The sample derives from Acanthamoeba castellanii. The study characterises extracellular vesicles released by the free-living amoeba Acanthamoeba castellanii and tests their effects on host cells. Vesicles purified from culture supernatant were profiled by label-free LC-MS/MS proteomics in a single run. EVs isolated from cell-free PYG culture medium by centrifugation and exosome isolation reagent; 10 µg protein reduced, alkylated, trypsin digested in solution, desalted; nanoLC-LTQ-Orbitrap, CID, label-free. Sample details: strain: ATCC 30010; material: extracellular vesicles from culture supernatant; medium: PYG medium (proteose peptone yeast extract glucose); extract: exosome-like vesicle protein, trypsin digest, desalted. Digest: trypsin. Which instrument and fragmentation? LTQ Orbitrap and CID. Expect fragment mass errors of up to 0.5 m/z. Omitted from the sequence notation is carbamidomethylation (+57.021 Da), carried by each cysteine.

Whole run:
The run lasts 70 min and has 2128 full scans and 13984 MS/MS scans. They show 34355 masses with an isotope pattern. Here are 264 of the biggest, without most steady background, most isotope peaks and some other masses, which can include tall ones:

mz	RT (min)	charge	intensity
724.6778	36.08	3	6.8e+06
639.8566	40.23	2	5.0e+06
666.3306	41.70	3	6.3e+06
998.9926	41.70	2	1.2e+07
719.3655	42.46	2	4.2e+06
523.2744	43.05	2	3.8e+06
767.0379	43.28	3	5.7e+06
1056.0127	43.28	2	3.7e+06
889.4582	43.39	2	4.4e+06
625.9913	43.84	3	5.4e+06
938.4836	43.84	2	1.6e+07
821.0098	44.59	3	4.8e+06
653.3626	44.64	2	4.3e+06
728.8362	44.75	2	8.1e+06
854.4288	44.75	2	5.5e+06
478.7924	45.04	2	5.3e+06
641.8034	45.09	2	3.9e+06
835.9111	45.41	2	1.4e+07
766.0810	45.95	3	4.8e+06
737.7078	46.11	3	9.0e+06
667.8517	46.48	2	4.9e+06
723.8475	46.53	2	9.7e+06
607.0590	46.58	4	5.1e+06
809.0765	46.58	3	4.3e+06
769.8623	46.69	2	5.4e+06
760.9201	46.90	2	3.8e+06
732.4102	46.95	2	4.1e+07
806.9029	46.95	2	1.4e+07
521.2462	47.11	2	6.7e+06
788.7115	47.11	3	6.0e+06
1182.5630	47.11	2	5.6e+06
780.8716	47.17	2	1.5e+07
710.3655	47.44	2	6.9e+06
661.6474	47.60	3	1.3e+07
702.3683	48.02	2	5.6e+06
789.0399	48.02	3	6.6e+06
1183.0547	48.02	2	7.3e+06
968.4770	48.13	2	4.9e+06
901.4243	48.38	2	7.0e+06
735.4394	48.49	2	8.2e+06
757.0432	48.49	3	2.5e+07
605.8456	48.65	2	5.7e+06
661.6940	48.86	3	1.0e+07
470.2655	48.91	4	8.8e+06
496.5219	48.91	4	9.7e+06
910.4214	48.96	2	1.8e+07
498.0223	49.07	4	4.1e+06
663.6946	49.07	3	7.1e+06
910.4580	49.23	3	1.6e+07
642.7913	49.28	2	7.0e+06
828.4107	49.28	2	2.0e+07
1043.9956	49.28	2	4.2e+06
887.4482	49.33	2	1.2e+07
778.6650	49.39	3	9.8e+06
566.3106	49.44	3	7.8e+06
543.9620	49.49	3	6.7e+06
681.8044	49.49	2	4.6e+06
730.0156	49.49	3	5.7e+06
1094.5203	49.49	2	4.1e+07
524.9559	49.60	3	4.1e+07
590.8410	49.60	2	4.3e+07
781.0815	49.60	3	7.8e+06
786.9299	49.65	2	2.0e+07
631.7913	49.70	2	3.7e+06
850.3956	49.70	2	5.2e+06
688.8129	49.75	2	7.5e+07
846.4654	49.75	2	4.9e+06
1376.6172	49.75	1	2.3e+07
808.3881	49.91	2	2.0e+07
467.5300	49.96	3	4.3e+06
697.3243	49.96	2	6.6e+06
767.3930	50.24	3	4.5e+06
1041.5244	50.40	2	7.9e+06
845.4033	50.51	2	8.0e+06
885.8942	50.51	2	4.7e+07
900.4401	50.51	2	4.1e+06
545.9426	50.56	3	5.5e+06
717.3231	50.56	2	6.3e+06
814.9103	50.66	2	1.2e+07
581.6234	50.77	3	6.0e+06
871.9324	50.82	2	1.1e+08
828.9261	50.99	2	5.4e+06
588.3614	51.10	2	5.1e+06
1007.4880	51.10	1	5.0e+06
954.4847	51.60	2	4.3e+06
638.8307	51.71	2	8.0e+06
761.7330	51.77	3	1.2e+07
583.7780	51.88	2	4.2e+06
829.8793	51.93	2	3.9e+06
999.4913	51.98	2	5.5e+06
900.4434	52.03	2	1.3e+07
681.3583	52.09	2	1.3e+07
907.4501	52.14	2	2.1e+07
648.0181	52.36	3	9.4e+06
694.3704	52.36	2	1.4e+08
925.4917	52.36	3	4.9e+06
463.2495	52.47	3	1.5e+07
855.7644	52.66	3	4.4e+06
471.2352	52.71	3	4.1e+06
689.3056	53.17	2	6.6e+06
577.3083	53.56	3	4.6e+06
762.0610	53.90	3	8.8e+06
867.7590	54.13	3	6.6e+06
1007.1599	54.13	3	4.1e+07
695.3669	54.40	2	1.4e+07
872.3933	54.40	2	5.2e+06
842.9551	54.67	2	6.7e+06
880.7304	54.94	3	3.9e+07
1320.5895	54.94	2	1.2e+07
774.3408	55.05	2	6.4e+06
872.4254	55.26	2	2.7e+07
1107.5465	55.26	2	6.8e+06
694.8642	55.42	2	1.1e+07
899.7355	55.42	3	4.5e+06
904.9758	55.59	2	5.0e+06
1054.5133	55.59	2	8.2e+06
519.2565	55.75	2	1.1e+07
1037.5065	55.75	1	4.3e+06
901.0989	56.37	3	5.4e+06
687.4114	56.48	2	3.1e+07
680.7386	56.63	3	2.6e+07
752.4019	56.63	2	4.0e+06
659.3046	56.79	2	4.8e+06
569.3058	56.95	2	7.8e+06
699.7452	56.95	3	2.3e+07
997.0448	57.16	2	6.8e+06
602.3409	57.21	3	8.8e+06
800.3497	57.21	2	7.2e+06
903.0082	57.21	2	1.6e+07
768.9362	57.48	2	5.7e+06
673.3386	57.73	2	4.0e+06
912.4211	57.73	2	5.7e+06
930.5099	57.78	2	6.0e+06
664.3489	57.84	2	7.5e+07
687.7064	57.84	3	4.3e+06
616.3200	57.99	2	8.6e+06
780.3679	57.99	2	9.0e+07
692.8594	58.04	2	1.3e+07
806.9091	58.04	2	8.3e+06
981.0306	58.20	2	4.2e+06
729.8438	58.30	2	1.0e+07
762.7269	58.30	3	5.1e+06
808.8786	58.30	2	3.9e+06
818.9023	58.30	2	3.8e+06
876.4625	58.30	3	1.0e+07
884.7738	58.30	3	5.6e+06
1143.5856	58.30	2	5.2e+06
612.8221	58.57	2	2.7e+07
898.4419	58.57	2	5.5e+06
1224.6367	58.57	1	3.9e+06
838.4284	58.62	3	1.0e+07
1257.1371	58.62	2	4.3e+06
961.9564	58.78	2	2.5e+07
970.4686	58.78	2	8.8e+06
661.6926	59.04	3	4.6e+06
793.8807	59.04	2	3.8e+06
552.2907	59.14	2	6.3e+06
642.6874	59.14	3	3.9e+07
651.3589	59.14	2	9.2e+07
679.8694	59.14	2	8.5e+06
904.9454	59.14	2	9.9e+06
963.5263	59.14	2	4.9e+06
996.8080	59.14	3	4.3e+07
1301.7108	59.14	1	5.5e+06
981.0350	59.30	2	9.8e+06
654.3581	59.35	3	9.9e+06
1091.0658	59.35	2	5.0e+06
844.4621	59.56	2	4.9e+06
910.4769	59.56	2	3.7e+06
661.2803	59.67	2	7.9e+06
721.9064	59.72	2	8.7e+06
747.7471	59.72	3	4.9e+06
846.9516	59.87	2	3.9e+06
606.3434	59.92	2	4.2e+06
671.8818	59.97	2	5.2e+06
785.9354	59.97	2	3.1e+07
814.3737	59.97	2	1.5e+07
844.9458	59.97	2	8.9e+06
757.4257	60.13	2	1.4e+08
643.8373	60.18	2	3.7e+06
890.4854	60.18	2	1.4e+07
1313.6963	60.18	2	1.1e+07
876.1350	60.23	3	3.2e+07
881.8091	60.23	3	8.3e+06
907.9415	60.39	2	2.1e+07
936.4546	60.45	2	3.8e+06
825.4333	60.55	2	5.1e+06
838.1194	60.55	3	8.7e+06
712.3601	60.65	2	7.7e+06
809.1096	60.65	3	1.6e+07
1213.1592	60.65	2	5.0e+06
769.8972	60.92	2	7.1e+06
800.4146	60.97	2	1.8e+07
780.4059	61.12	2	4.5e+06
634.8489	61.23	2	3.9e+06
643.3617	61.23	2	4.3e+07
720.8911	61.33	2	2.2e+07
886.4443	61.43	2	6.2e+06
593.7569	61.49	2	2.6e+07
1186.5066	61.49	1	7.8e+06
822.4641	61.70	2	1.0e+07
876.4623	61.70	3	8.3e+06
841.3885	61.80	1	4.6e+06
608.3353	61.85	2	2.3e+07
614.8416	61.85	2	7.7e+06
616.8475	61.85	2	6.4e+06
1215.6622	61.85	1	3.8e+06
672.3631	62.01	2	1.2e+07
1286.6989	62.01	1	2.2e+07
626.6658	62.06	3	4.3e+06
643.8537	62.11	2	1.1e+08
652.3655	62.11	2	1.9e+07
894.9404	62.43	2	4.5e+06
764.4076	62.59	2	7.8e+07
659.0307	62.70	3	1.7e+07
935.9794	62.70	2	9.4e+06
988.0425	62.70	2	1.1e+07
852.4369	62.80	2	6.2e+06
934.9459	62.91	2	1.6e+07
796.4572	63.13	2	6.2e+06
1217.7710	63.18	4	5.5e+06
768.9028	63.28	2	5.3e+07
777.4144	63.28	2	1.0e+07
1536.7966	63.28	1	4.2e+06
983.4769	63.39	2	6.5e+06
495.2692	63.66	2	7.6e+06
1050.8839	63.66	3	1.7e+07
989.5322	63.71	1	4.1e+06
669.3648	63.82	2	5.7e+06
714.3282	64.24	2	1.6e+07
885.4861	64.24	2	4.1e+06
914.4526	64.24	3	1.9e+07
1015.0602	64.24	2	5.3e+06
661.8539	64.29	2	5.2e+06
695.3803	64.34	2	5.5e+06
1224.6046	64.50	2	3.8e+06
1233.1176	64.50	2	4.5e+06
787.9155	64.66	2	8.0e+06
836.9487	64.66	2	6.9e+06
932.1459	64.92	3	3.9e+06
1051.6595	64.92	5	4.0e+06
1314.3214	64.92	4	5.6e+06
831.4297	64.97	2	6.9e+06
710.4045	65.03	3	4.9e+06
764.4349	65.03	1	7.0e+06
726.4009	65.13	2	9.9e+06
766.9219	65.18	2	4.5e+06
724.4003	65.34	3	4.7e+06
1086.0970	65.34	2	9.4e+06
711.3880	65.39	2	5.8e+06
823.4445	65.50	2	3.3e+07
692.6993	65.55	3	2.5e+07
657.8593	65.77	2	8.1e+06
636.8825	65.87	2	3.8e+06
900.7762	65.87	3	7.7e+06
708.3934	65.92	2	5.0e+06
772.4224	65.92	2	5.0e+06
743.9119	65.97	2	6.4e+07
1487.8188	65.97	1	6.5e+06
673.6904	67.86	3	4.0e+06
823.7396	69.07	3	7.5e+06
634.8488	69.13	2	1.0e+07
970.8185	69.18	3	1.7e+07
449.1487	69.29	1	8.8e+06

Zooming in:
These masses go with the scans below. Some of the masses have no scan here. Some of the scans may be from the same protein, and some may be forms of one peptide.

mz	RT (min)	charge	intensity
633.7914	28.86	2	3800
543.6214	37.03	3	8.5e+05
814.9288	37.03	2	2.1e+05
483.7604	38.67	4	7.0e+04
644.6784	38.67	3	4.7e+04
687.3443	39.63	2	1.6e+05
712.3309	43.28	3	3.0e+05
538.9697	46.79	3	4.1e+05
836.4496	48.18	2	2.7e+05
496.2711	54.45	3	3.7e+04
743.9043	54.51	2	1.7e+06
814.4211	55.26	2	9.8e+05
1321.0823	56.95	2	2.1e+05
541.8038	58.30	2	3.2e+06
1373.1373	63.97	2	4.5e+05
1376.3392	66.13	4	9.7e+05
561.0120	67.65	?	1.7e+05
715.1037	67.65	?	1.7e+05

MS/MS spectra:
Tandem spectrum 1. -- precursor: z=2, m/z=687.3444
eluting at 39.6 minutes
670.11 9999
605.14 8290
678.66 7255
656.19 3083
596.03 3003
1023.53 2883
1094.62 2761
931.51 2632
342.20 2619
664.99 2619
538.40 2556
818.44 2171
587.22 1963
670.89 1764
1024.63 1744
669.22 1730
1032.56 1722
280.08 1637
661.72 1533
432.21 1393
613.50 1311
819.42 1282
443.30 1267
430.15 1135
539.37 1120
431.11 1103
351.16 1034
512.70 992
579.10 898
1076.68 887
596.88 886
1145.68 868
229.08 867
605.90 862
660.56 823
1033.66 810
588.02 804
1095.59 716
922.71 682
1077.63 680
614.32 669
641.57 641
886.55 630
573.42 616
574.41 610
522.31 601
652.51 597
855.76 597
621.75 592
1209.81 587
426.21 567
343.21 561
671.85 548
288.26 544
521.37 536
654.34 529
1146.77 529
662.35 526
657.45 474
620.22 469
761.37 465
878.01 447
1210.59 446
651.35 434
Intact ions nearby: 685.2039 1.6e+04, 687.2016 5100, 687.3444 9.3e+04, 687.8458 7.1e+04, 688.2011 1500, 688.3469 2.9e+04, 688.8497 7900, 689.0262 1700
Identified fragments: 280.08 = y2 | 351.16 = y3 | 761.37 = y7 | 818.44 = y8 | 931.51 = y9 | 1032.56 = y10 | 1145.68 = y11 | 573.42 = y11^2+ | 229.08 = b2 | 342.20 = b3 | 443.30 = b4 | 613.50 = b6 | 1023.53 = b10 | 1094.62 = b11 | 605.14 = b12^2+ | 426.21 = b4-NH3 | 538.40 = b5-H2O | 1076.68 = b11-H2O | 596.03 = b12-H2O^2+ | 678.66 = precursor-H2O^2+ | 614.32 = b6 13C | 819.42 = y8 13C | 1024.63 = b10 13C | 1033.66 = y10 13C | 1095.59 = b11 13C | 1146.77 = y11 13C
Rank 1: NNLTLGTHATANF
Certainty: very strong

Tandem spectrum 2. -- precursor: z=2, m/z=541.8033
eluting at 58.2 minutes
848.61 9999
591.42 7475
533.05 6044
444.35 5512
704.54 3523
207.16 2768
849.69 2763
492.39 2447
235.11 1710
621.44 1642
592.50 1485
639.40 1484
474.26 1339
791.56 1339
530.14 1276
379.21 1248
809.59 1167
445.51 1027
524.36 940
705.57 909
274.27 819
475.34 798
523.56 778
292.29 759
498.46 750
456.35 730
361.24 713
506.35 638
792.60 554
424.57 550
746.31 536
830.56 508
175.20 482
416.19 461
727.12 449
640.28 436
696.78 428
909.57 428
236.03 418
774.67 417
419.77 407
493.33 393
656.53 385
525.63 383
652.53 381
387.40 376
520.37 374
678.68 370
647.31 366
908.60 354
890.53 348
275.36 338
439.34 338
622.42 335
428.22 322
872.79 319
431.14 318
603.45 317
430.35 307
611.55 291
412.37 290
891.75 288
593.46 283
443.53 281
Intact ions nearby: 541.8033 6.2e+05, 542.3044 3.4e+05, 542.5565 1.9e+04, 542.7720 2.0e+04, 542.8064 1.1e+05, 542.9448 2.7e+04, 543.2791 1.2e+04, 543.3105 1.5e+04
Identified fragments: 175.20 = y1 | 274.27 = y2 | 387.40 = y3 | 444.35 = y4 | 591.42 = y5 | 704.54 = y6 | 791.56 = y7 | 848.61 = y8 | 235.11 = b2 | 292.29 = b3 | 379.21 = b4 | 492.39 = b5 | 639.40 = b6 | 809.59 = b8 | 908.60 = b9 | 830.56 = y8-H2O | 361.24 = b4-H2O | 474.26 = b5-H2O | 621.44 = b6-H2O | 890.53 = b9-H2O | 207.16 = a2 | 533.05 = precursor-H2O^2+ | 445.51 = y4 13C | 493.33 = b5 13C | 592.50 = y5 13C | 622.42 = b6-H2O 13C | 640.28 = b6 13C | 705.57 = y6 13C | 792.60 = y7 13C | 849.69 = y8 13C
Rank 1: SFGSLFGLVR
Certainty: very strong

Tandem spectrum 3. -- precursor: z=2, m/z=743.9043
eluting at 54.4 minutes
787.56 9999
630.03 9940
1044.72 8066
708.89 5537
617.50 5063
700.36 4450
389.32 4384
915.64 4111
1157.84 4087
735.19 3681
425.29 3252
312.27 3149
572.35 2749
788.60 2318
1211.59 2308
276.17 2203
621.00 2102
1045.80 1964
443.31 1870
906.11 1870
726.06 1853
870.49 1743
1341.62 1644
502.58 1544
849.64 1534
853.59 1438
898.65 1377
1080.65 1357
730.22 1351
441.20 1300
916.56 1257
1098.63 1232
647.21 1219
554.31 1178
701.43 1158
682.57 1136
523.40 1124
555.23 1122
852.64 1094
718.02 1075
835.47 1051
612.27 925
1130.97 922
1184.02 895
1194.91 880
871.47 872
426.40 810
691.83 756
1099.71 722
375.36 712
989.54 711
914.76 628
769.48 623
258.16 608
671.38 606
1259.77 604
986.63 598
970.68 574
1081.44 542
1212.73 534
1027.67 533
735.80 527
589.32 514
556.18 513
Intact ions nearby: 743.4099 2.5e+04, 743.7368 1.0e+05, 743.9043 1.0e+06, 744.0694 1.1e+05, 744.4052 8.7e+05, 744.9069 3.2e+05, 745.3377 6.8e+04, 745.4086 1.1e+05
Identified fragments: 276.17 = y2 | 389.32 = y3 | 502.58 = y4 | 617.50 = y5 | 787.56 = y7 | 915.64 = y8 | 1044.72 = y9 | 1157.84 = y10 | 630.03 = y11^2+ | 443.31 = b4 | 572.35 = b5 | 700.36 = b6 | 870.49 = b8 | 1098.63 = b10 | 1211.59 = b11 | 258.16 = y2-H2O | 769.48 = y7-H2O | 898.65 = y8-NH3 | 1027.67 = y9-NH3 | 312.27 = b3-H2O | 425.29 = b4-H2O | 554.31 = b5-H2O | 852.64 = b8-H2O | 853.59 = b8-NH3 | 1080.65 = b10-H2O | 735.19 = precursor-H2O^2+ | 426.40 = b4-H2O 13C | 701.43 = b6 13C | 788.60 = y7 13C | 871.47 = b8 13C | 916.56 = y8 13C | 1045.80 = y9 13C | 1099.71 = b10 13C | 1212.73 = b11 13C
Rank 1: DLTLEQGIDIIEK
Certainty: very strong

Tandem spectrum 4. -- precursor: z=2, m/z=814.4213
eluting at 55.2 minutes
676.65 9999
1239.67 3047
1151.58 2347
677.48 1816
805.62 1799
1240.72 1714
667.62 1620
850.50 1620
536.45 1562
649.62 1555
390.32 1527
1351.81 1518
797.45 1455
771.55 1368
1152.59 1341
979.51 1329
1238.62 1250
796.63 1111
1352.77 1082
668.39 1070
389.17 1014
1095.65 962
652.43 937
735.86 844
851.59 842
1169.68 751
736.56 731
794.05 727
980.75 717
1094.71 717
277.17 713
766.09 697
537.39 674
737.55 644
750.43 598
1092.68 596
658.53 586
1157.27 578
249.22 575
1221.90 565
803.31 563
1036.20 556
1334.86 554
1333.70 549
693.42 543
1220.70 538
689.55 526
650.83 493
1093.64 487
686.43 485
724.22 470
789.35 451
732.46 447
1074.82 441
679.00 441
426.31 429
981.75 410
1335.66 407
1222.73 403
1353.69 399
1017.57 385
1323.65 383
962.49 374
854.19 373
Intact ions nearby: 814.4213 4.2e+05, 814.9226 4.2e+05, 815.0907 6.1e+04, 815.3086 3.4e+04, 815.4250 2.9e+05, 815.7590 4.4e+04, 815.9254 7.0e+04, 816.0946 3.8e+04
Identified fragments: 389.17 = y3 | 536.45 = y4 | 736.56 = y6 | 850.50 = y7 | 1094.71 = y9 | 1151.58 = y10 | 1238.62 = y11 | 1351.81 = y12 | 676.65 = y12^2+ | 277.17 = b2 | 390.32 = b3 | 1092.68 = b10 | 1239.67 = b11 | 1220.70 = y11-H2O | 1333.70 = y12-H2O | 1334.86 = y12-NH3 | 667.62 = y12-H2O^2+ | 1323.65 = b12-NH3 | 249.22 = a2 | 750.43 = a7 | 649.62 = y5 or b6 | 979.51 = y8 or b9 | 805.62 = precursor-H2O^2+ | 537.39 = y4 13C | 851.59 = y7 13C | 1093.64 = b10 13C | 1152.59 = y10 13C | 1240.72 = b11 13C | 1335.66 = y12-NH3 13C | 1352.77 = y12 13C
Rank 1: YILSGDENSLFTLR
Certainty: very strong

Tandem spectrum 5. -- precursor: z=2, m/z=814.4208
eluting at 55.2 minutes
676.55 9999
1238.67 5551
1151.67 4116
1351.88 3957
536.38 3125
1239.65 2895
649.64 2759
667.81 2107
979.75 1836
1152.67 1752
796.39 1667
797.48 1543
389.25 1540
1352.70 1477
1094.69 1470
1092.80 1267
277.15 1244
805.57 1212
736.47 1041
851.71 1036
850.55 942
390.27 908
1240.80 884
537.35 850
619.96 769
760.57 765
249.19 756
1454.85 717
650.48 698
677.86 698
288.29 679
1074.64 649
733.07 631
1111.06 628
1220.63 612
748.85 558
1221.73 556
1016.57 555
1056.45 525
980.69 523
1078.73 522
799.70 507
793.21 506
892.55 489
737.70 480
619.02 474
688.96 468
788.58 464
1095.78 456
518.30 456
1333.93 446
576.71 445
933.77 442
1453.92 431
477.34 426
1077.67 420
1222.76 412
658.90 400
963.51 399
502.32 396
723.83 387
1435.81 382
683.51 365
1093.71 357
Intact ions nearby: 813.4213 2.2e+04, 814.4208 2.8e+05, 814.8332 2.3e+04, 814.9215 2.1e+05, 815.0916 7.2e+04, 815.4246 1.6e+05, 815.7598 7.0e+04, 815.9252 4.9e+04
Same precursor as scan 4 and at about the same time. Shared peaks include scan 4's y4, y6, y7, y9, y10, y11, y12 and y12^2+.
Identified fragments: 288.29 = y2 | 389.25 = y3 | 536.38 = y4 | 736.47 = y6 | 850.55 = y7 | 979.75 = y8 | 1094.69 = y9 | 1151.67 = y10 | 1238.67 = y11 | 619.96 = y11^2+ | 1351.88 = y12 | 676.55 = y12^2+ | 733.07 = y13^2+ | 277.15 = b2 | 477.34 = b4 | 892.55 = b8 | 1092.80 = b10 | 1453.92 = b13 | 518.30 = y4-H2O | 1077.67 = y9-NH3 | 1220.63 = y11-H2O | 760.57 = b7-H2O | 1074.64 = b10-H2O | 1435.81 = b13-H2O | 249.19 = a2 | 649.64 = y5 or b6 | 805.57 = precursor-H2O^2+ | 537.35 = y4 13C | 980.69 = y8 13C | 1093.71 = b10 13C | 1095.78 = y9 13C | 1152.67 = y10 13C | 1352.70 = y12 13C
Rank 1: YILSGDENSLFTLR
Certainty: very strong

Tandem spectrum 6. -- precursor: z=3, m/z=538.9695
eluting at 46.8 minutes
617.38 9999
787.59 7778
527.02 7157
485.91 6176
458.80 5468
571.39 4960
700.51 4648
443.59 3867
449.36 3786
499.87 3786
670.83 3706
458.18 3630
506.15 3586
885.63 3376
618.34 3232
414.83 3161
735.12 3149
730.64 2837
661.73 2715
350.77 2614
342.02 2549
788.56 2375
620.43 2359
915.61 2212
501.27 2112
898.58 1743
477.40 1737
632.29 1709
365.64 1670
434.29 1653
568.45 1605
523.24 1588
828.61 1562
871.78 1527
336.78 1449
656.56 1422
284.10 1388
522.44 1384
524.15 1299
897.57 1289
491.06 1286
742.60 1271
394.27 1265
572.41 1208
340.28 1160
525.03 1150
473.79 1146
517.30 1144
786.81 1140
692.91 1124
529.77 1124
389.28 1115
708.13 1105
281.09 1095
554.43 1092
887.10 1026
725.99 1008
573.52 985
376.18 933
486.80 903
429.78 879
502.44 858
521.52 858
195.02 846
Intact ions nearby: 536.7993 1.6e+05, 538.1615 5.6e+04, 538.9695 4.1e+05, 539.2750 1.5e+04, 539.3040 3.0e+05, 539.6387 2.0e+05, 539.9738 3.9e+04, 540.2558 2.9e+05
Relative to scan 3, the neutral mass is about 128.09 Da heavier. Shared peaks include that scan's y3, y5, y7 and y8. Shifted by that mass: that scan's b4 to 571.39 (b5 here), b5 to 700.51 (b6 here), b6 to 828.61 (b7 here).
Identified fragments: 389.28 = y3 | 617.38 = y5 | 730.64 = y6 | 787.59 = y7 | 394.27 = y7^2+ | 915.61 = y8 | 523.24 = y9^2+ | 571.39 = b5 | 700.51 = b6 | 350.77 = b6^2+ | 828.61 = b7 | 414.83 = b7^2+ | 885.63 = b8 | 443.59 = b8^2+ | 499.87 = b9^2+ | 670.83 = b12^2+ | 735.12 = b13^2+ | 340.28 = b3-NH3 | 554.43 = b5-NH3 | 458.18 = y8^2+ or b4 | 572.41 = b5 13C | 618.34 = y5 13C | 788.56 = y7 13C
Rank 1: KDLTLEQGIDIIEK
Certainty: very strong

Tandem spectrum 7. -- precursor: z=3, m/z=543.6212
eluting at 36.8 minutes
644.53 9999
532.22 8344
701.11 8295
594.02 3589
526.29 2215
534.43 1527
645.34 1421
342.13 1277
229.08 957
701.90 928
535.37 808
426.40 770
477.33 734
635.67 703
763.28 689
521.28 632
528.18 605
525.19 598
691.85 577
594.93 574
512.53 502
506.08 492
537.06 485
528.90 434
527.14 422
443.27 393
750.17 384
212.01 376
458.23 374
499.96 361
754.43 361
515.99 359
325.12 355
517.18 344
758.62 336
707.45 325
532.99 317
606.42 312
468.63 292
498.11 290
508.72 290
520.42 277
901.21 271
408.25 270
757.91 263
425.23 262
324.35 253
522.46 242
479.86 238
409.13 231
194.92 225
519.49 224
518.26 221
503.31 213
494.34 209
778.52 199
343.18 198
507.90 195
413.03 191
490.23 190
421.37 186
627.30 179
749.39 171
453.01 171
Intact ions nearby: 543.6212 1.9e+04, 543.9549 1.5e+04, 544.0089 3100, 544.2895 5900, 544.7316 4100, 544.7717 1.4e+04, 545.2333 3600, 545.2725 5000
Against scan 1, the neutral mass is about 255.17 Da heavier. Shared peaks include that scan's b2, b3 and b4. Moved by the same mass, divided by the ion's charge: scan 1's y3 to 606.42 (y5 here), y11^2+ to 701.11 (y13^2+ here).
Identified fragments: 606.42 = y5 | 707.45 = y6 | 458.23 = y8^2+ | 508.72 = y9^2+ | 594.02 = y11^2+ | 644.53 = y12^2+ | 701.11 = y13^2+ | 757.91 = y14^2+ | 229.08 = b2 | 342.13 = b3 | 443.27 = b4 | 425.23 = b4-H2O
Rank 1: NNLTLGTHATANFVR
Certainty: very strong

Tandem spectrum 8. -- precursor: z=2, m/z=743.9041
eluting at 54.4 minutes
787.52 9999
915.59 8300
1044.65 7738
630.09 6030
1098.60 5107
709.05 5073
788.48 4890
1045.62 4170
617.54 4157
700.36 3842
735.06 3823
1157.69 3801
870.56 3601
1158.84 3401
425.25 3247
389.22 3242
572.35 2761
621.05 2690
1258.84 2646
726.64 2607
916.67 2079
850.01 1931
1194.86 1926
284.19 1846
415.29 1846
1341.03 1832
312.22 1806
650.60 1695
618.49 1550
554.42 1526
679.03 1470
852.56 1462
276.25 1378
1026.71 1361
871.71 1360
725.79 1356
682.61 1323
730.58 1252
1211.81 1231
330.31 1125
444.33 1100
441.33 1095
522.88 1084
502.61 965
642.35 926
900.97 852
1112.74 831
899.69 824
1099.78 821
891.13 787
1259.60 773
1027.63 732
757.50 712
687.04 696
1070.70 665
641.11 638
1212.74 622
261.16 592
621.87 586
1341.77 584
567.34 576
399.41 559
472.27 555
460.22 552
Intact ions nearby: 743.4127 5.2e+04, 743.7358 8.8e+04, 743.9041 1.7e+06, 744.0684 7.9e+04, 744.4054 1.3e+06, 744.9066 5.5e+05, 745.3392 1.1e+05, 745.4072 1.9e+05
The same precursor as scan 3 and at about the same time. Shared peaks include scan 3's y2, y3, y5, y7, y8, y9, y10 and y11^2+.
Identified fragments: 276.25 = y2 | 389.22 = y3 | 617.54 = y5 | 730.58 = y6 | 787.52 = y7 | 915.59 = y8 | 1044.65 = y9 | 522.88 = y9^2+ | 1157.69 = y10 | 1258.84 = y11 | 630.09 = y11^2+ | 330.31 = b3 | 572.35 = b5 | 700.36 = b6 | 757.50 = b7 | 870.56 = b8 | 1098.60 = b10 | 1211.81 = b11 | 621.05 = y11-H2O^2+ | 312.22 = b3-H2O | 425.25 = b4-H2O | 554.42 = b5-H2O | 852.56 = b8-H2O | 415.29 = a4 | 1070.70 = a10 | 735.06 = precursor-H2O^2+ | 618.49 = y5 13C | 788.48 = y7 13C | 871.71 = b8 13C | 916.67 = y8 13C | 1045.62 = y9 13C | 1099.78 = b10 13C | 1158.84 = y10 13C | 1212.74 = b11 13C
Rank 1: DLTLEQGIDIIEK
Certainty: very strong

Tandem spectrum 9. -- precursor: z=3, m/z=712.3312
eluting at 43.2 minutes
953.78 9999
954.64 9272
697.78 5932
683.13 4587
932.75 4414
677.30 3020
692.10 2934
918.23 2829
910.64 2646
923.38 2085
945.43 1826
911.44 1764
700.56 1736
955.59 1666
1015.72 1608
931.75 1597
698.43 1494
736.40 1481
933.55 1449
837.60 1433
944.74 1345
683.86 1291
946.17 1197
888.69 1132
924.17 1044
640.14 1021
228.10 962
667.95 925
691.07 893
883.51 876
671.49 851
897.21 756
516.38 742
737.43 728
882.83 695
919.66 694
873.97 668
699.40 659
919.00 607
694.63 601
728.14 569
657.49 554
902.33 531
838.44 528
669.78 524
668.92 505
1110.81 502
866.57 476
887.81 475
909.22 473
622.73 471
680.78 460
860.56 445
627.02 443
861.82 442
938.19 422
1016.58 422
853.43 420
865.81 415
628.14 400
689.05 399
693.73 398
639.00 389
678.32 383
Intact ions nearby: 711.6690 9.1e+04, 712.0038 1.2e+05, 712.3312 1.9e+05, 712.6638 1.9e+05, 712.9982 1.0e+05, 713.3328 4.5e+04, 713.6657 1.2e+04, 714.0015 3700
Identified fragments: none made
Rank 1: unknown

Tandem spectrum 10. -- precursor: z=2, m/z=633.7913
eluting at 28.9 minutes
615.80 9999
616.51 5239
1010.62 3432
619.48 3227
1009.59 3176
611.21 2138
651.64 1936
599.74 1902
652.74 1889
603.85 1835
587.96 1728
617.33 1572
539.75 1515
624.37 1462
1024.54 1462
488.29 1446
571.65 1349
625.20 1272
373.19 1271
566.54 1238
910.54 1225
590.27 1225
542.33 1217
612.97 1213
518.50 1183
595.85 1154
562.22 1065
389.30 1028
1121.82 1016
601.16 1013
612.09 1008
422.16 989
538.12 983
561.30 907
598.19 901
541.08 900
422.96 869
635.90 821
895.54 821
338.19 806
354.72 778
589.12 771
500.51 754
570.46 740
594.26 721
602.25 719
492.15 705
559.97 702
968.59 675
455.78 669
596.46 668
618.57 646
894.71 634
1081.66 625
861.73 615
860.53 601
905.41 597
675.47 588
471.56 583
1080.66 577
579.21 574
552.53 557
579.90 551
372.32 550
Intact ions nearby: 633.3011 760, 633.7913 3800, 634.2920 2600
Identified fragments: 389.30 = y3 | 488.29 = y4 | 616.51 = y5 | 894.71 = y7 | 1009.59 = y8 | 1080.66 = y9 | 541.08 = y9^2+ | 373.19 = b3 | 372.32 = y3-NH3 | 860.53 = b7-H2O | 617.33 = y5 13C
Rank 1: WADYDQVNQK
Certainty: very strong

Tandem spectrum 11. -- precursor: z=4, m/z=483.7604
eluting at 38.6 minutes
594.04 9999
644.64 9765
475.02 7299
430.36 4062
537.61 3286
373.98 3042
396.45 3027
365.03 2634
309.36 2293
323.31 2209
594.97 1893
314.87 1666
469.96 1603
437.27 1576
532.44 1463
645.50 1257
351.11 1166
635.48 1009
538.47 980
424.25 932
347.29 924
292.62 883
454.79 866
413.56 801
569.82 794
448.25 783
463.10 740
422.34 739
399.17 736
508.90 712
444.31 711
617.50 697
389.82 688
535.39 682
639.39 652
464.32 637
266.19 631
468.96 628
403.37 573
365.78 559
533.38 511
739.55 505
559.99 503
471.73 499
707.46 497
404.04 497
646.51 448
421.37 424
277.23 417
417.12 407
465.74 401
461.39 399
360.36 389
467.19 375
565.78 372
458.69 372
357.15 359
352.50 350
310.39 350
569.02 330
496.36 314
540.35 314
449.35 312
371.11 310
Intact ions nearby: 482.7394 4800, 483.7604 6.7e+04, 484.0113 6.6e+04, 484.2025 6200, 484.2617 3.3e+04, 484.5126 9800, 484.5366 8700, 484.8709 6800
Against scan 7, the neutral mass is about 303.17 Da heavier. Recurring here: scan 7's y6, y11^2+ and y12^2+. Shifted by that mass: that scan's b2 to 532.44 (b4 here).
Identified fragments: 535.39 = y4 | 707.46 = y6 | 537.61 = y10^2+ | 594.04 = y11^2+ | 396.45 = y11^3+ | 644.64 = y12^2+ | 532.44 = b4 | 323.31 = b5^2+ | 373.98 = b6^2+ | 635.48 = y12-H2O^2+ | 430.36 = b7^2+ or y12^3+ | 533.38 = b4 13C
Rank 1: FRNNLTLGTHATANFVR
Certainty: very strong

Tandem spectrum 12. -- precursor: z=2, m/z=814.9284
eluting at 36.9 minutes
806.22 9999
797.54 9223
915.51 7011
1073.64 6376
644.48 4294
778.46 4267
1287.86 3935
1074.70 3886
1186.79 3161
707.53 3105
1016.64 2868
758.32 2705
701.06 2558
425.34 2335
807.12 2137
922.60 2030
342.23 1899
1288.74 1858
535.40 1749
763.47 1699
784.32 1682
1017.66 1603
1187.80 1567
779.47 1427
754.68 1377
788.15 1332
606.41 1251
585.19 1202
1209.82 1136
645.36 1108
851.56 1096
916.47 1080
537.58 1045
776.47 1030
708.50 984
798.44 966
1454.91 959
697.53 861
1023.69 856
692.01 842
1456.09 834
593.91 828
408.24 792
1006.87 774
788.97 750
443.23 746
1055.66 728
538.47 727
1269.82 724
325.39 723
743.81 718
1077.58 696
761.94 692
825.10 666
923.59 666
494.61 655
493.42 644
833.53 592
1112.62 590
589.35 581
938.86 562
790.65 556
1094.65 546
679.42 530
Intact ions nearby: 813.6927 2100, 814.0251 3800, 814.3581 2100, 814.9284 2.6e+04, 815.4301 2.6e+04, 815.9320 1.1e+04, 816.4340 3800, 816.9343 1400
The same neutral mass as scan 7, at another charge and at about the same time. Shared peaks include that scan's b3, b4, y5, y6, y11^2+, y12^2+, y13^2+ and y14^2+.
Identified fragments: 535.40 = y4 | 606.41 = y5 | 707.53 = y6 | 778.46 = y7 | 915.51 = y8 | 1016.64 = y9 | 1073.64 = y10 | 537.58 = y10^2+ | 1186.79 = y11 | 593.91 = y11^2+ | 1287.86 = y12 | 644.48 = y12^2+ | 701.06 = y13^2+ | 758.32 = y14^2+ | 342.23 = b3 | 443.23 = b4 | 851.56 = b8 | 922.60 = b9 | 1023.69 = b10 | 1094.65 = b11 | 1454.91 = b14 | 589.35 = y5-NH3 | 1055.66 = y10-H2O | 1269.82 = y12-H2O | 692.01 = y13-H2O^2+ | 325.39 = b3-NH3 | 425.34 = b4-H2O | 697.53 = b7-NH3 | 833.53 = b8-H2O | 1077.58 = b11-NH3 | 806.22 = precursor-H2O^2+ | 708.50 = y6 13C | 779.47 = y7 13C | 916.47 = y8 13C | 923.59 = b9 13C | 1017.66 = y9 13C | 1074.70 = y10 13C | 1187.80 = y11 13C | 1288.74 = y12 13C | 1456.09 = b14 13C
Rank 1: NNLTLGTHATANFVR
Certainty: very strong

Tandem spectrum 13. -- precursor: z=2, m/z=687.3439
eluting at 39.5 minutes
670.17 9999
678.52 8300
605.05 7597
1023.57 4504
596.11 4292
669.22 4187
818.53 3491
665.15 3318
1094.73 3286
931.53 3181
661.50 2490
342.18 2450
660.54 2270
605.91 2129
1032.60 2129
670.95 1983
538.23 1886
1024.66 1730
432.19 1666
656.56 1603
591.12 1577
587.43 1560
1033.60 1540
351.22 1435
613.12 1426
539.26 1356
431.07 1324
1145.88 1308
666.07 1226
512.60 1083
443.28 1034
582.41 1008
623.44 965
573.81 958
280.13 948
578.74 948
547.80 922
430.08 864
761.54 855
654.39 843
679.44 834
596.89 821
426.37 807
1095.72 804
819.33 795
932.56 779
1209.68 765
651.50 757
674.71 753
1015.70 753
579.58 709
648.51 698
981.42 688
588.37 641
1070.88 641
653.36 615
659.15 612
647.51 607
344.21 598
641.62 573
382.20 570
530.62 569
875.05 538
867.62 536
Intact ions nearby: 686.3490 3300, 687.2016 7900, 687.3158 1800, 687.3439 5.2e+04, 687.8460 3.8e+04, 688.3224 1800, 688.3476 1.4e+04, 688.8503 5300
Same precursor as scan 1 and at about the same time. The peaks in common include scan 1's b12^2+, y2, y3, y7, y8, y9, y10 and y11.
Identified fragments: 280.13 = y2 | 351.22 = y3 | 660.54 = y6 | 761.54 = y7 | 818.53 = y8 | 931.53 = y9 | 1032.60 = y10 | 1145.88 = y11 | 342.18 = b3 | 443.28 = b4 | 1023.57 = b10 | 1094.73 = b11 | 605.05 = b12^2+ | 1015.70 = y10-NH3 | 538.23 = b5-H2O | 426.37 = b4-NH3 or b8^2+ | 678.52 = precursor-H2O^2+ | 819.33 = y8 13C | 932.56 = y9 13C | 1024.66 = b10 13C | 1033.60 = y10 13C | 1095.72 = b11 13C
Rank 1: NNLTLGTHATANF
Certainty: very strong

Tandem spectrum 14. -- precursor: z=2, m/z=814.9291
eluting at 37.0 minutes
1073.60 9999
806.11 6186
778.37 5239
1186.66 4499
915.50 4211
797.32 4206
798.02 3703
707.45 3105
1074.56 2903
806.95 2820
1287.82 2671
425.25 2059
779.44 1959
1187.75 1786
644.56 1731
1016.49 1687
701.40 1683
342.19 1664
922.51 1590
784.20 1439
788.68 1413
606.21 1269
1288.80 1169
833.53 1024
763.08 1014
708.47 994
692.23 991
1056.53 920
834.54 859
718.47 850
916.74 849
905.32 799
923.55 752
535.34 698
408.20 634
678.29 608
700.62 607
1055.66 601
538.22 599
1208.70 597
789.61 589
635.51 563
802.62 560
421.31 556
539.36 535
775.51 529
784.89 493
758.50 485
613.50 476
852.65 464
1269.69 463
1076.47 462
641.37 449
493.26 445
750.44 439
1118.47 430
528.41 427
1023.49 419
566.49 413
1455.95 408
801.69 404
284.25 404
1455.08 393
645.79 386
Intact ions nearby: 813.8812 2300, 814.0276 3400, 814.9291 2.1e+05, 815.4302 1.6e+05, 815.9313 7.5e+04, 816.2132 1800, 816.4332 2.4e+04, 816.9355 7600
The same precursor as scan 12 and at about the same time. Shared peaks include scan 12's y6, y7, y8, y9, y10, y11, y12 and y12^2+.
Identified fragments: 421.31 = y3 | 535.34 = y4 | 606.21 = y5 | 707.45 = y6 | 778.37 = y7 | 915.50 = y8 | 1016.49 = y9 | 1073.60 = y10 | 1186.66 = y11 | 1287.82 = y12 | 644.56 = y12^2+ | 342.19 = b3 | 613.50 = b6 | 922.51 = b9 | 1023.49 = b10 | 1208.70 = b12 | 1055.66 = y10-H2O | 1056.53 = y10-NH3 | 1269.69 = y12-H2O | 425.25 = b4-H2O | 538.22 = b5-H2O | 833.53 = b8-H2O | 806.11 = precursor-H2O^2+ | 708.47 = y6 13C | 779.44 = y7 13C | 923.55 = b9 13C | 1074.56 = y10 13C | 1187.75 = y11 13C | 1288.80 = y12 13C
Rank 1: NNLTLGTHATANFVR
Certainty: very strong

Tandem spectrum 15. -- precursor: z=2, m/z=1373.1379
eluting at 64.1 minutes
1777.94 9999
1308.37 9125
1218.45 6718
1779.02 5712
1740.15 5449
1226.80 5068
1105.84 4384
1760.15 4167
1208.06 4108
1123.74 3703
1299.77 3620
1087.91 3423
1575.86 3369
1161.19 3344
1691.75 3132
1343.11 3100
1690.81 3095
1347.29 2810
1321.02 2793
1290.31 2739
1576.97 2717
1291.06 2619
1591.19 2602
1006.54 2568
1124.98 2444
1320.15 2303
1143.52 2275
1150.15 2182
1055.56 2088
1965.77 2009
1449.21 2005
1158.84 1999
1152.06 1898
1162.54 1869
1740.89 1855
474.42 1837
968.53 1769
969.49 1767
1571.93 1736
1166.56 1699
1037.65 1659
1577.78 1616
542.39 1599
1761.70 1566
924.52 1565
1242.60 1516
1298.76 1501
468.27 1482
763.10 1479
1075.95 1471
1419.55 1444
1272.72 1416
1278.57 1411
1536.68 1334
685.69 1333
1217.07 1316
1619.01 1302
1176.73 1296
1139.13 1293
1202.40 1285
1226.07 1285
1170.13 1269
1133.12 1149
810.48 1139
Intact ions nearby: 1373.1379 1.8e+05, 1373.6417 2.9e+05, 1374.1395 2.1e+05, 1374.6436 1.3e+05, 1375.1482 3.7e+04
Identified fragments: none made
Rank 1: unidentified

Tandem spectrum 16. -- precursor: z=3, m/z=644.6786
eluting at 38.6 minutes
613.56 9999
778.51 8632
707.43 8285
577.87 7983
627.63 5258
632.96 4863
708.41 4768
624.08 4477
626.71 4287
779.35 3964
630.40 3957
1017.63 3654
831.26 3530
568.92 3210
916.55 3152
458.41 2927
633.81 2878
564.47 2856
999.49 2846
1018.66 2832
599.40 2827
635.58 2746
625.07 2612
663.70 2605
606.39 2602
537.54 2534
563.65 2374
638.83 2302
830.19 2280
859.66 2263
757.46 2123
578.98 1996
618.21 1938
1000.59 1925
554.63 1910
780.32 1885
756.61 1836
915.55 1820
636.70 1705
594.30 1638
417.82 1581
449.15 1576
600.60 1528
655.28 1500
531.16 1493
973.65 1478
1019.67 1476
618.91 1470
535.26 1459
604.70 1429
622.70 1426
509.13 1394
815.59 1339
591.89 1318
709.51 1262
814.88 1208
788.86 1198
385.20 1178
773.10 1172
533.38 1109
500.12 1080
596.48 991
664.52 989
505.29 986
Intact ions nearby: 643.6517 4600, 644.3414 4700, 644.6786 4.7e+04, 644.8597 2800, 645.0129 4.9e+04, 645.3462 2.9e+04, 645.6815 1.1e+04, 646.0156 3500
The same neutral mass as scan 11, in a different charge state and at about the same time. Shared peaks include that scan's y4, y6 and y10^2+.
Identified fragments: 535.26 = y4 | 606.39 = y5 | 707.43 = y6 | 778.51 = y7 | 915.55 = y8 | 458.41 = y8^2+ | 537.54 = y10^2+ | 814.88 = y15^2+ | 916.55 = b8 | 1017.63 = b9 | 577.87 = b10^2+ | 613.56 = b11^2+ | 756.61 = b14^2+ | 830.19 = b15^2+ | 568.92 = b10-H2O^2+ | 638.83 = precursor-H2O^3+ | 708.41 = y6 13C | 779.35 = y7 13C | 1018.66 = b9 13C
Rank 1: FRNNLTLGTHATANFVR
Certainty: very strong

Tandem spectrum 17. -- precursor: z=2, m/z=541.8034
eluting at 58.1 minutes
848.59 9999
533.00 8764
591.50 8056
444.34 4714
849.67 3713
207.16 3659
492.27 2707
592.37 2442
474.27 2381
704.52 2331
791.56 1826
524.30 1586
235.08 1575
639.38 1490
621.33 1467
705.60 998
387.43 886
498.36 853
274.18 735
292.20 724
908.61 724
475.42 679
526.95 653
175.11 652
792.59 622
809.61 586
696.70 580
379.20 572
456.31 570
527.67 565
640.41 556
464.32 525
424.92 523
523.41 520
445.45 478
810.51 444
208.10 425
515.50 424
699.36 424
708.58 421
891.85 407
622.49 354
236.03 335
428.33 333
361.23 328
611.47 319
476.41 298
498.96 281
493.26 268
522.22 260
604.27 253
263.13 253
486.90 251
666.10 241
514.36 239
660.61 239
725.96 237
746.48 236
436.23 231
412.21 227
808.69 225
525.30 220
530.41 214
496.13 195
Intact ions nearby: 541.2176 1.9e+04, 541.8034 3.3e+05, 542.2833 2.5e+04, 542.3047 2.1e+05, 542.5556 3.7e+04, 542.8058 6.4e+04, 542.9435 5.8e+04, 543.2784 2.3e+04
Same precursor as scan 2 and at about the same time. The peaks in common include scan 2's b9, y1, y3, y4, y5, y6, y7 and y8.
Identified fragments: 175.11 = y1 | 387.43 = y3 | 444.34 = y4 | 591.50 = y5 | 704.52 = y6 | 791.56 = y7 | 848.59 = y8 | 498.36 = y9^2+ | 235.08 = b2 | 292.20 = b3 | 379.20 = b4 | 492.27 = b5 | 639.38 = b6 | 809.61 = b8 | 908.61 = b9 | 361.23 = b4-H2O | 474.27 = b5-H2O | 621.33 = b6-H2O | 207.16 = a2 | 464.32 = a5 | 533.00 = precursor-H2O^2+ | 445.45 = y4 13C | 475.42 = b5-H2O 13C | 493.26 = b5 13C | 592.37 = y5 13C | 622.49 = b6-H2O 13C | 640.41 = b6 13C | 705.60 = y6 13C | 792.59 = y7 13C | 849.67 = y8 13C
Rank 1: SFGSLFGLVR
Certainty: very strong

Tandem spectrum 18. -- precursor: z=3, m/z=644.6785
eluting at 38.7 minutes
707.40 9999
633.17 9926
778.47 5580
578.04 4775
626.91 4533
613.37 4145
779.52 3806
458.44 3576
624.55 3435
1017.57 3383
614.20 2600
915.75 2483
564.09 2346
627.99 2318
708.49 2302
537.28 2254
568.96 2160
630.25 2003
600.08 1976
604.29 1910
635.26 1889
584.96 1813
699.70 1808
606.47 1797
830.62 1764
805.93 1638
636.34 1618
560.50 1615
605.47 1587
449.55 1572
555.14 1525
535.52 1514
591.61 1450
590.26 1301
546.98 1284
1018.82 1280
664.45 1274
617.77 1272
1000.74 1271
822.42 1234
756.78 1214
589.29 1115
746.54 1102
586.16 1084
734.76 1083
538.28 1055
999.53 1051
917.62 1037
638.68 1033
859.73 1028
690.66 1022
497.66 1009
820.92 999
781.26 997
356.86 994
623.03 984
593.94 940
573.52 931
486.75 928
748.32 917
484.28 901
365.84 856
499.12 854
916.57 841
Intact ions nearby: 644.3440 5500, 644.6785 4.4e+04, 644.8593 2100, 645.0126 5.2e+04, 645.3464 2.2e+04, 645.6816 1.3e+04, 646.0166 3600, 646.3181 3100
Same precursor as scan 16 and at about the same time. Recurring here: that scan's b9, b10^2+, b11^2+, y5, y6, y7, y8^2+ and y10^2+.
Identified fragments: 606.47 = y5 | 707.40 = y6 | 778.47 = y7 | 458.44 = y8^2+ | 537.28 = y10^2+ | 593.94 = y11^2+ | 1017.57 = b9 | 578.04 = b10^2+ | 613.37 = b11^2+ | 699.70 = b13^2+ | 708.49 = y6 13C
Rank 1: FRNNLTLGTHATANFVR
Certainty: very strong

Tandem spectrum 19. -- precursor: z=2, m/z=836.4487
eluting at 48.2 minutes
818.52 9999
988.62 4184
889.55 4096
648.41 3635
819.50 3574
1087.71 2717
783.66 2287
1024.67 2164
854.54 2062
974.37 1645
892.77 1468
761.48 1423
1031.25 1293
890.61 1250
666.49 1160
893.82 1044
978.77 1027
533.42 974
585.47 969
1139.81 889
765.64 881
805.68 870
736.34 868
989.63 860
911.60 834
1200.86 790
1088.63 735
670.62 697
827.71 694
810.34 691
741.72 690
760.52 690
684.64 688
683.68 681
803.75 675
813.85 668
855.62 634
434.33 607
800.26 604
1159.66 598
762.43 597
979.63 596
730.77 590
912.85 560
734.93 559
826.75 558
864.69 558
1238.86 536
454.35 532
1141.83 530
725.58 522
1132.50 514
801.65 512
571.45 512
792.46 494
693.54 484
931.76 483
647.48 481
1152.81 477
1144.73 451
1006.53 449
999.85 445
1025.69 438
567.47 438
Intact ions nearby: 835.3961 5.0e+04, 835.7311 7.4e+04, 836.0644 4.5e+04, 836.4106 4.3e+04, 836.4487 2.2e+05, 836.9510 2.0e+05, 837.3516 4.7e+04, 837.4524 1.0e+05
Identified fragments: 434.33 = y4 | 533.42 = y5 | 648.41 = y6 | 761.48 = y7 | 818.52 = y8 | 889.55 = y9 | 988.62 = y10 | 1087.71 = y11 | 1200.86 = y12 | 585.47 = b6 | 684.64 = b7 | 783.66 = b8 | 854.54 = b9 | 911.60 = b10 | 1024.67 = b11 | 1139.81 = b12 | 1238.86 = b13 | 454.35 = b5-H2O | 567.47 = b6-H2O | 666.49 = b7-H2O | 765.64 = b8-H2O | 762.43 = y7 13C | 819.50 = y8 13C | 855.62 = b9 13C | 890.61 = y9 13C | 989.63 = y10 13C | 1025.69 = b11 13C | 1088.63 = y11 13C
Rank 1: VIDGSIVVAGIDVDSGR
Certainty: very strong

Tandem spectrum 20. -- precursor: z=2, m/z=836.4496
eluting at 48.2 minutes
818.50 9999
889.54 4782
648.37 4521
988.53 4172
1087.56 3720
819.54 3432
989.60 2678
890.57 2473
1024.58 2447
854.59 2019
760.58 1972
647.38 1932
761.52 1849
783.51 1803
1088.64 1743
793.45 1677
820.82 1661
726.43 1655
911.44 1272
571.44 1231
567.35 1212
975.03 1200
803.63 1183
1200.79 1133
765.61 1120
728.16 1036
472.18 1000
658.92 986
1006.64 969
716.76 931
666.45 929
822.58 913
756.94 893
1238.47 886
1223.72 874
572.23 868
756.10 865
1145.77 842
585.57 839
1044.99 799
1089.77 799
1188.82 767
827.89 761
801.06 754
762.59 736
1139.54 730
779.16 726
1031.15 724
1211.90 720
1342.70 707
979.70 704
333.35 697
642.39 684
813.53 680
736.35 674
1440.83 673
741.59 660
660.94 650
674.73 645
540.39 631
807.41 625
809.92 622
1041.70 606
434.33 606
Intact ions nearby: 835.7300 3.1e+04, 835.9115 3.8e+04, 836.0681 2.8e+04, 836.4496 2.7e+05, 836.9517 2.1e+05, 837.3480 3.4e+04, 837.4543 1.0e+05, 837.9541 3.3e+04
Same precursor as scan 19 and at about the same time. Recurring here: scan 19's b12, y4, y6, y8, y9, y10, y11 and y12.
Identified fragments: 434.33 = y4 | 648.37 = y6 | 818.50 = y8 | 889.54 = y9 | 988.53 = y10 | 1087.56 = y11 | 1200.79 = y12 | 472.18 = b5 | 585.57 = b6 | 783.51 = b8 | 854.59 = b9 | 911.44 = b10 | 1024.58 = b11 | 1139.54 = b12 | 1440.83 = b15 | 567.35 = b6-H2O | 666.45 = b7-H2O | 765.61 = b8-H2O | 1006.64 = b11-H2O | 819.54 = y8 13C | 890.57 = y9 13C | 989.60 = y10 13C | 1088.64 = y11 13C
Rank 1: VIDGSIVVAGIDVDSGR
Certainty: very strong

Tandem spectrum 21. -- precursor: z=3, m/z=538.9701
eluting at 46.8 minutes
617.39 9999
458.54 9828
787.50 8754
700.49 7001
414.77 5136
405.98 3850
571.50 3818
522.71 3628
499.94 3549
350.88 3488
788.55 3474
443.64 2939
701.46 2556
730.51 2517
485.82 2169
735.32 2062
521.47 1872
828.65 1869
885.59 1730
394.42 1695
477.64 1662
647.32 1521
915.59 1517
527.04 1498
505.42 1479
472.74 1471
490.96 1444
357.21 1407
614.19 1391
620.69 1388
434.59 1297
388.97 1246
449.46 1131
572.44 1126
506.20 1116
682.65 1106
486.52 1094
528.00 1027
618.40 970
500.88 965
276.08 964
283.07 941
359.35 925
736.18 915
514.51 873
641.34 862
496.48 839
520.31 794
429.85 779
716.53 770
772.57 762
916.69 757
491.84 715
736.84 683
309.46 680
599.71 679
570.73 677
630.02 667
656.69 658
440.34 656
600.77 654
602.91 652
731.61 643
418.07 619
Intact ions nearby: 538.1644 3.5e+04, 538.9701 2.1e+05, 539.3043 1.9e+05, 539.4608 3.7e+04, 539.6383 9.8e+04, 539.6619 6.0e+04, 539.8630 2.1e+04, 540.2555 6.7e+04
Same precursor as scan 6 and at about the same time. The peaks in common include scan 6's b8, b8^2+, b9^2+, y5, y6, y7, y7^2+ and y8.
Identified fragments: 617.39 = y5 | 309.46 = y5^2+ | 730.51 = y6 | 787.50 = y7 | 394.42 = y7^2+ | 915.59 = y8 | 458.54 = y8^2+ | 522.71 = y9^2+ | 630.02 = y11^2+ | 357.21 = b3 | 571.50 = b5 | 700.49 = b6 | 350.88 = b6^2+ | 828.65 = b7 | 414.77 = b7^2+ | 885.59 = b8 | 443.64 = b8^2+ | 499.94 = b9^2+ | 614.19 = b11^2+ | 440.34 = b4-H2O | 405.98 = b7-H2O^2+ | 490.96 = b9-H2O^2+ | 572.44 = b5 13C | 618.40 = y5 13C | 701.46 = b6 13C | 731.61 = y6 13C | 788.55 = y7 13C | 916.69 = y8 13C
Rank 1: KDLTLEQGIDIIEK
Certainty: very strong

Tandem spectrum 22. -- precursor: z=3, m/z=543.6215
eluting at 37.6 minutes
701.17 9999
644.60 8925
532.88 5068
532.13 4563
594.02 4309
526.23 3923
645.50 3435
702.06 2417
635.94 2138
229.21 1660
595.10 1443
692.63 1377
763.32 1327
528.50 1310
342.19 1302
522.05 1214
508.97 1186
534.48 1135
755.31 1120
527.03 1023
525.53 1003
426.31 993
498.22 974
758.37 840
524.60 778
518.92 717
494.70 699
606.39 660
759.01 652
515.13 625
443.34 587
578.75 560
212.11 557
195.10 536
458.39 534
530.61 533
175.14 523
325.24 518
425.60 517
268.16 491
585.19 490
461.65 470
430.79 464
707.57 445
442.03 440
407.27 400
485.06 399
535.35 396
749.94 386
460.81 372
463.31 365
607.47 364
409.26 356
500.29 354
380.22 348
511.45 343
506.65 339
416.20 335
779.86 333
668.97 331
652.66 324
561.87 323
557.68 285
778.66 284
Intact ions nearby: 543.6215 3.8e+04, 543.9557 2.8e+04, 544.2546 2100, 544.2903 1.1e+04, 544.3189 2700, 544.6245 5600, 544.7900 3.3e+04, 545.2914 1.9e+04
Same neutral mass as scan 12, at another charge. The peaks in common include scan 12's b3, b4, y5, y11^2+, y12^2+, y13^2+ and y14^2+.
Identified fragments: 175.14 = y1 | 606.39 = y5 | 458.39 = y8^2+ | 508.97 = y9^2+ | 594.02 = y11^2+ | 644.60 = y12^2+ | 701.17 = y13^2+ | 758.37 = y14^2+ | 229.21 = b2 | 342.19 = b3 | 443.34 = b4 | 426.31 = b8^2+ | 212.11 = b2-NH3
Rank 1: NNLTLGTHATANFVR
Certainty: very strong

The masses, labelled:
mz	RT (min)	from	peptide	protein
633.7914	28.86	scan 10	WADYDQVNQK	Uncharacterized protein (L8H6C8)
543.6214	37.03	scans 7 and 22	NNLTLGTHATANFVR	Proteasome subunit beta (L8H455)
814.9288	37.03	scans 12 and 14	NNLTLGTHATANFVR	Proteasome subunit beta (L8H455)
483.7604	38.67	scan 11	FRNNLTLGTHATANFVR	Proteasome subunit beta (L8H455)
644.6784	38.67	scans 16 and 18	FRNNLTLGTHATANFVR	Proteasome subunit beta (L8H455)
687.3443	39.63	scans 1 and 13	NNLTLGTHATANF	Proteasome subunit beta (L8H455)
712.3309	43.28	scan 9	unknown	-
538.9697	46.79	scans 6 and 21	KDLTLEQGIDIIEK	Proteasome subunit beta (L8H455)
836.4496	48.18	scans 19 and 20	VIDGSIVVAGIDVDSGR	Uncharacterized protein (L8H6C8)
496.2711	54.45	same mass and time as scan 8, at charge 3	DLTLEQGIDIIEK	Proteasome subunit beta (L8H455)
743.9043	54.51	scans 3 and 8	DLTLEQGIDIIEK	Proteasome subunit beta (L8H455)
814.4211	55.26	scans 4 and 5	YILSGDENSLFTLR	Uncharacterized protein (L8H6C8)
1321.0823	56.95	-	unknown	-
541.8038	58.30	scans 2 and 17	SFGSLFGLVR	Uncharacterized protein (L8H6C8)
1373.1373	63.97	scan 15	unknown	-
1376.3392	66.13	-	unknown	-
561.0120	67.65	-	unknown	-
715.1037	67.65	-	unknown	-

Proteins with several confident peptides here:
- Scans 1, 3, 6, 7, 8, 11, 12, 13, 14, 16, 18, 21 and 22: 5 peptides of Proteasome subunit beta (ACA1_264010, L8H455). These scans cover residues 70-86 and 148-161 of its 207 residues.
- Scans 2, 4, 5, 10, 17, 19 and 20: 4 peptides of Uncharacterized protein (ACA1_027500, L8H6C8). These scans cover residues 162-171, 339-348, 350-363 and 465-481 of its 507 residues.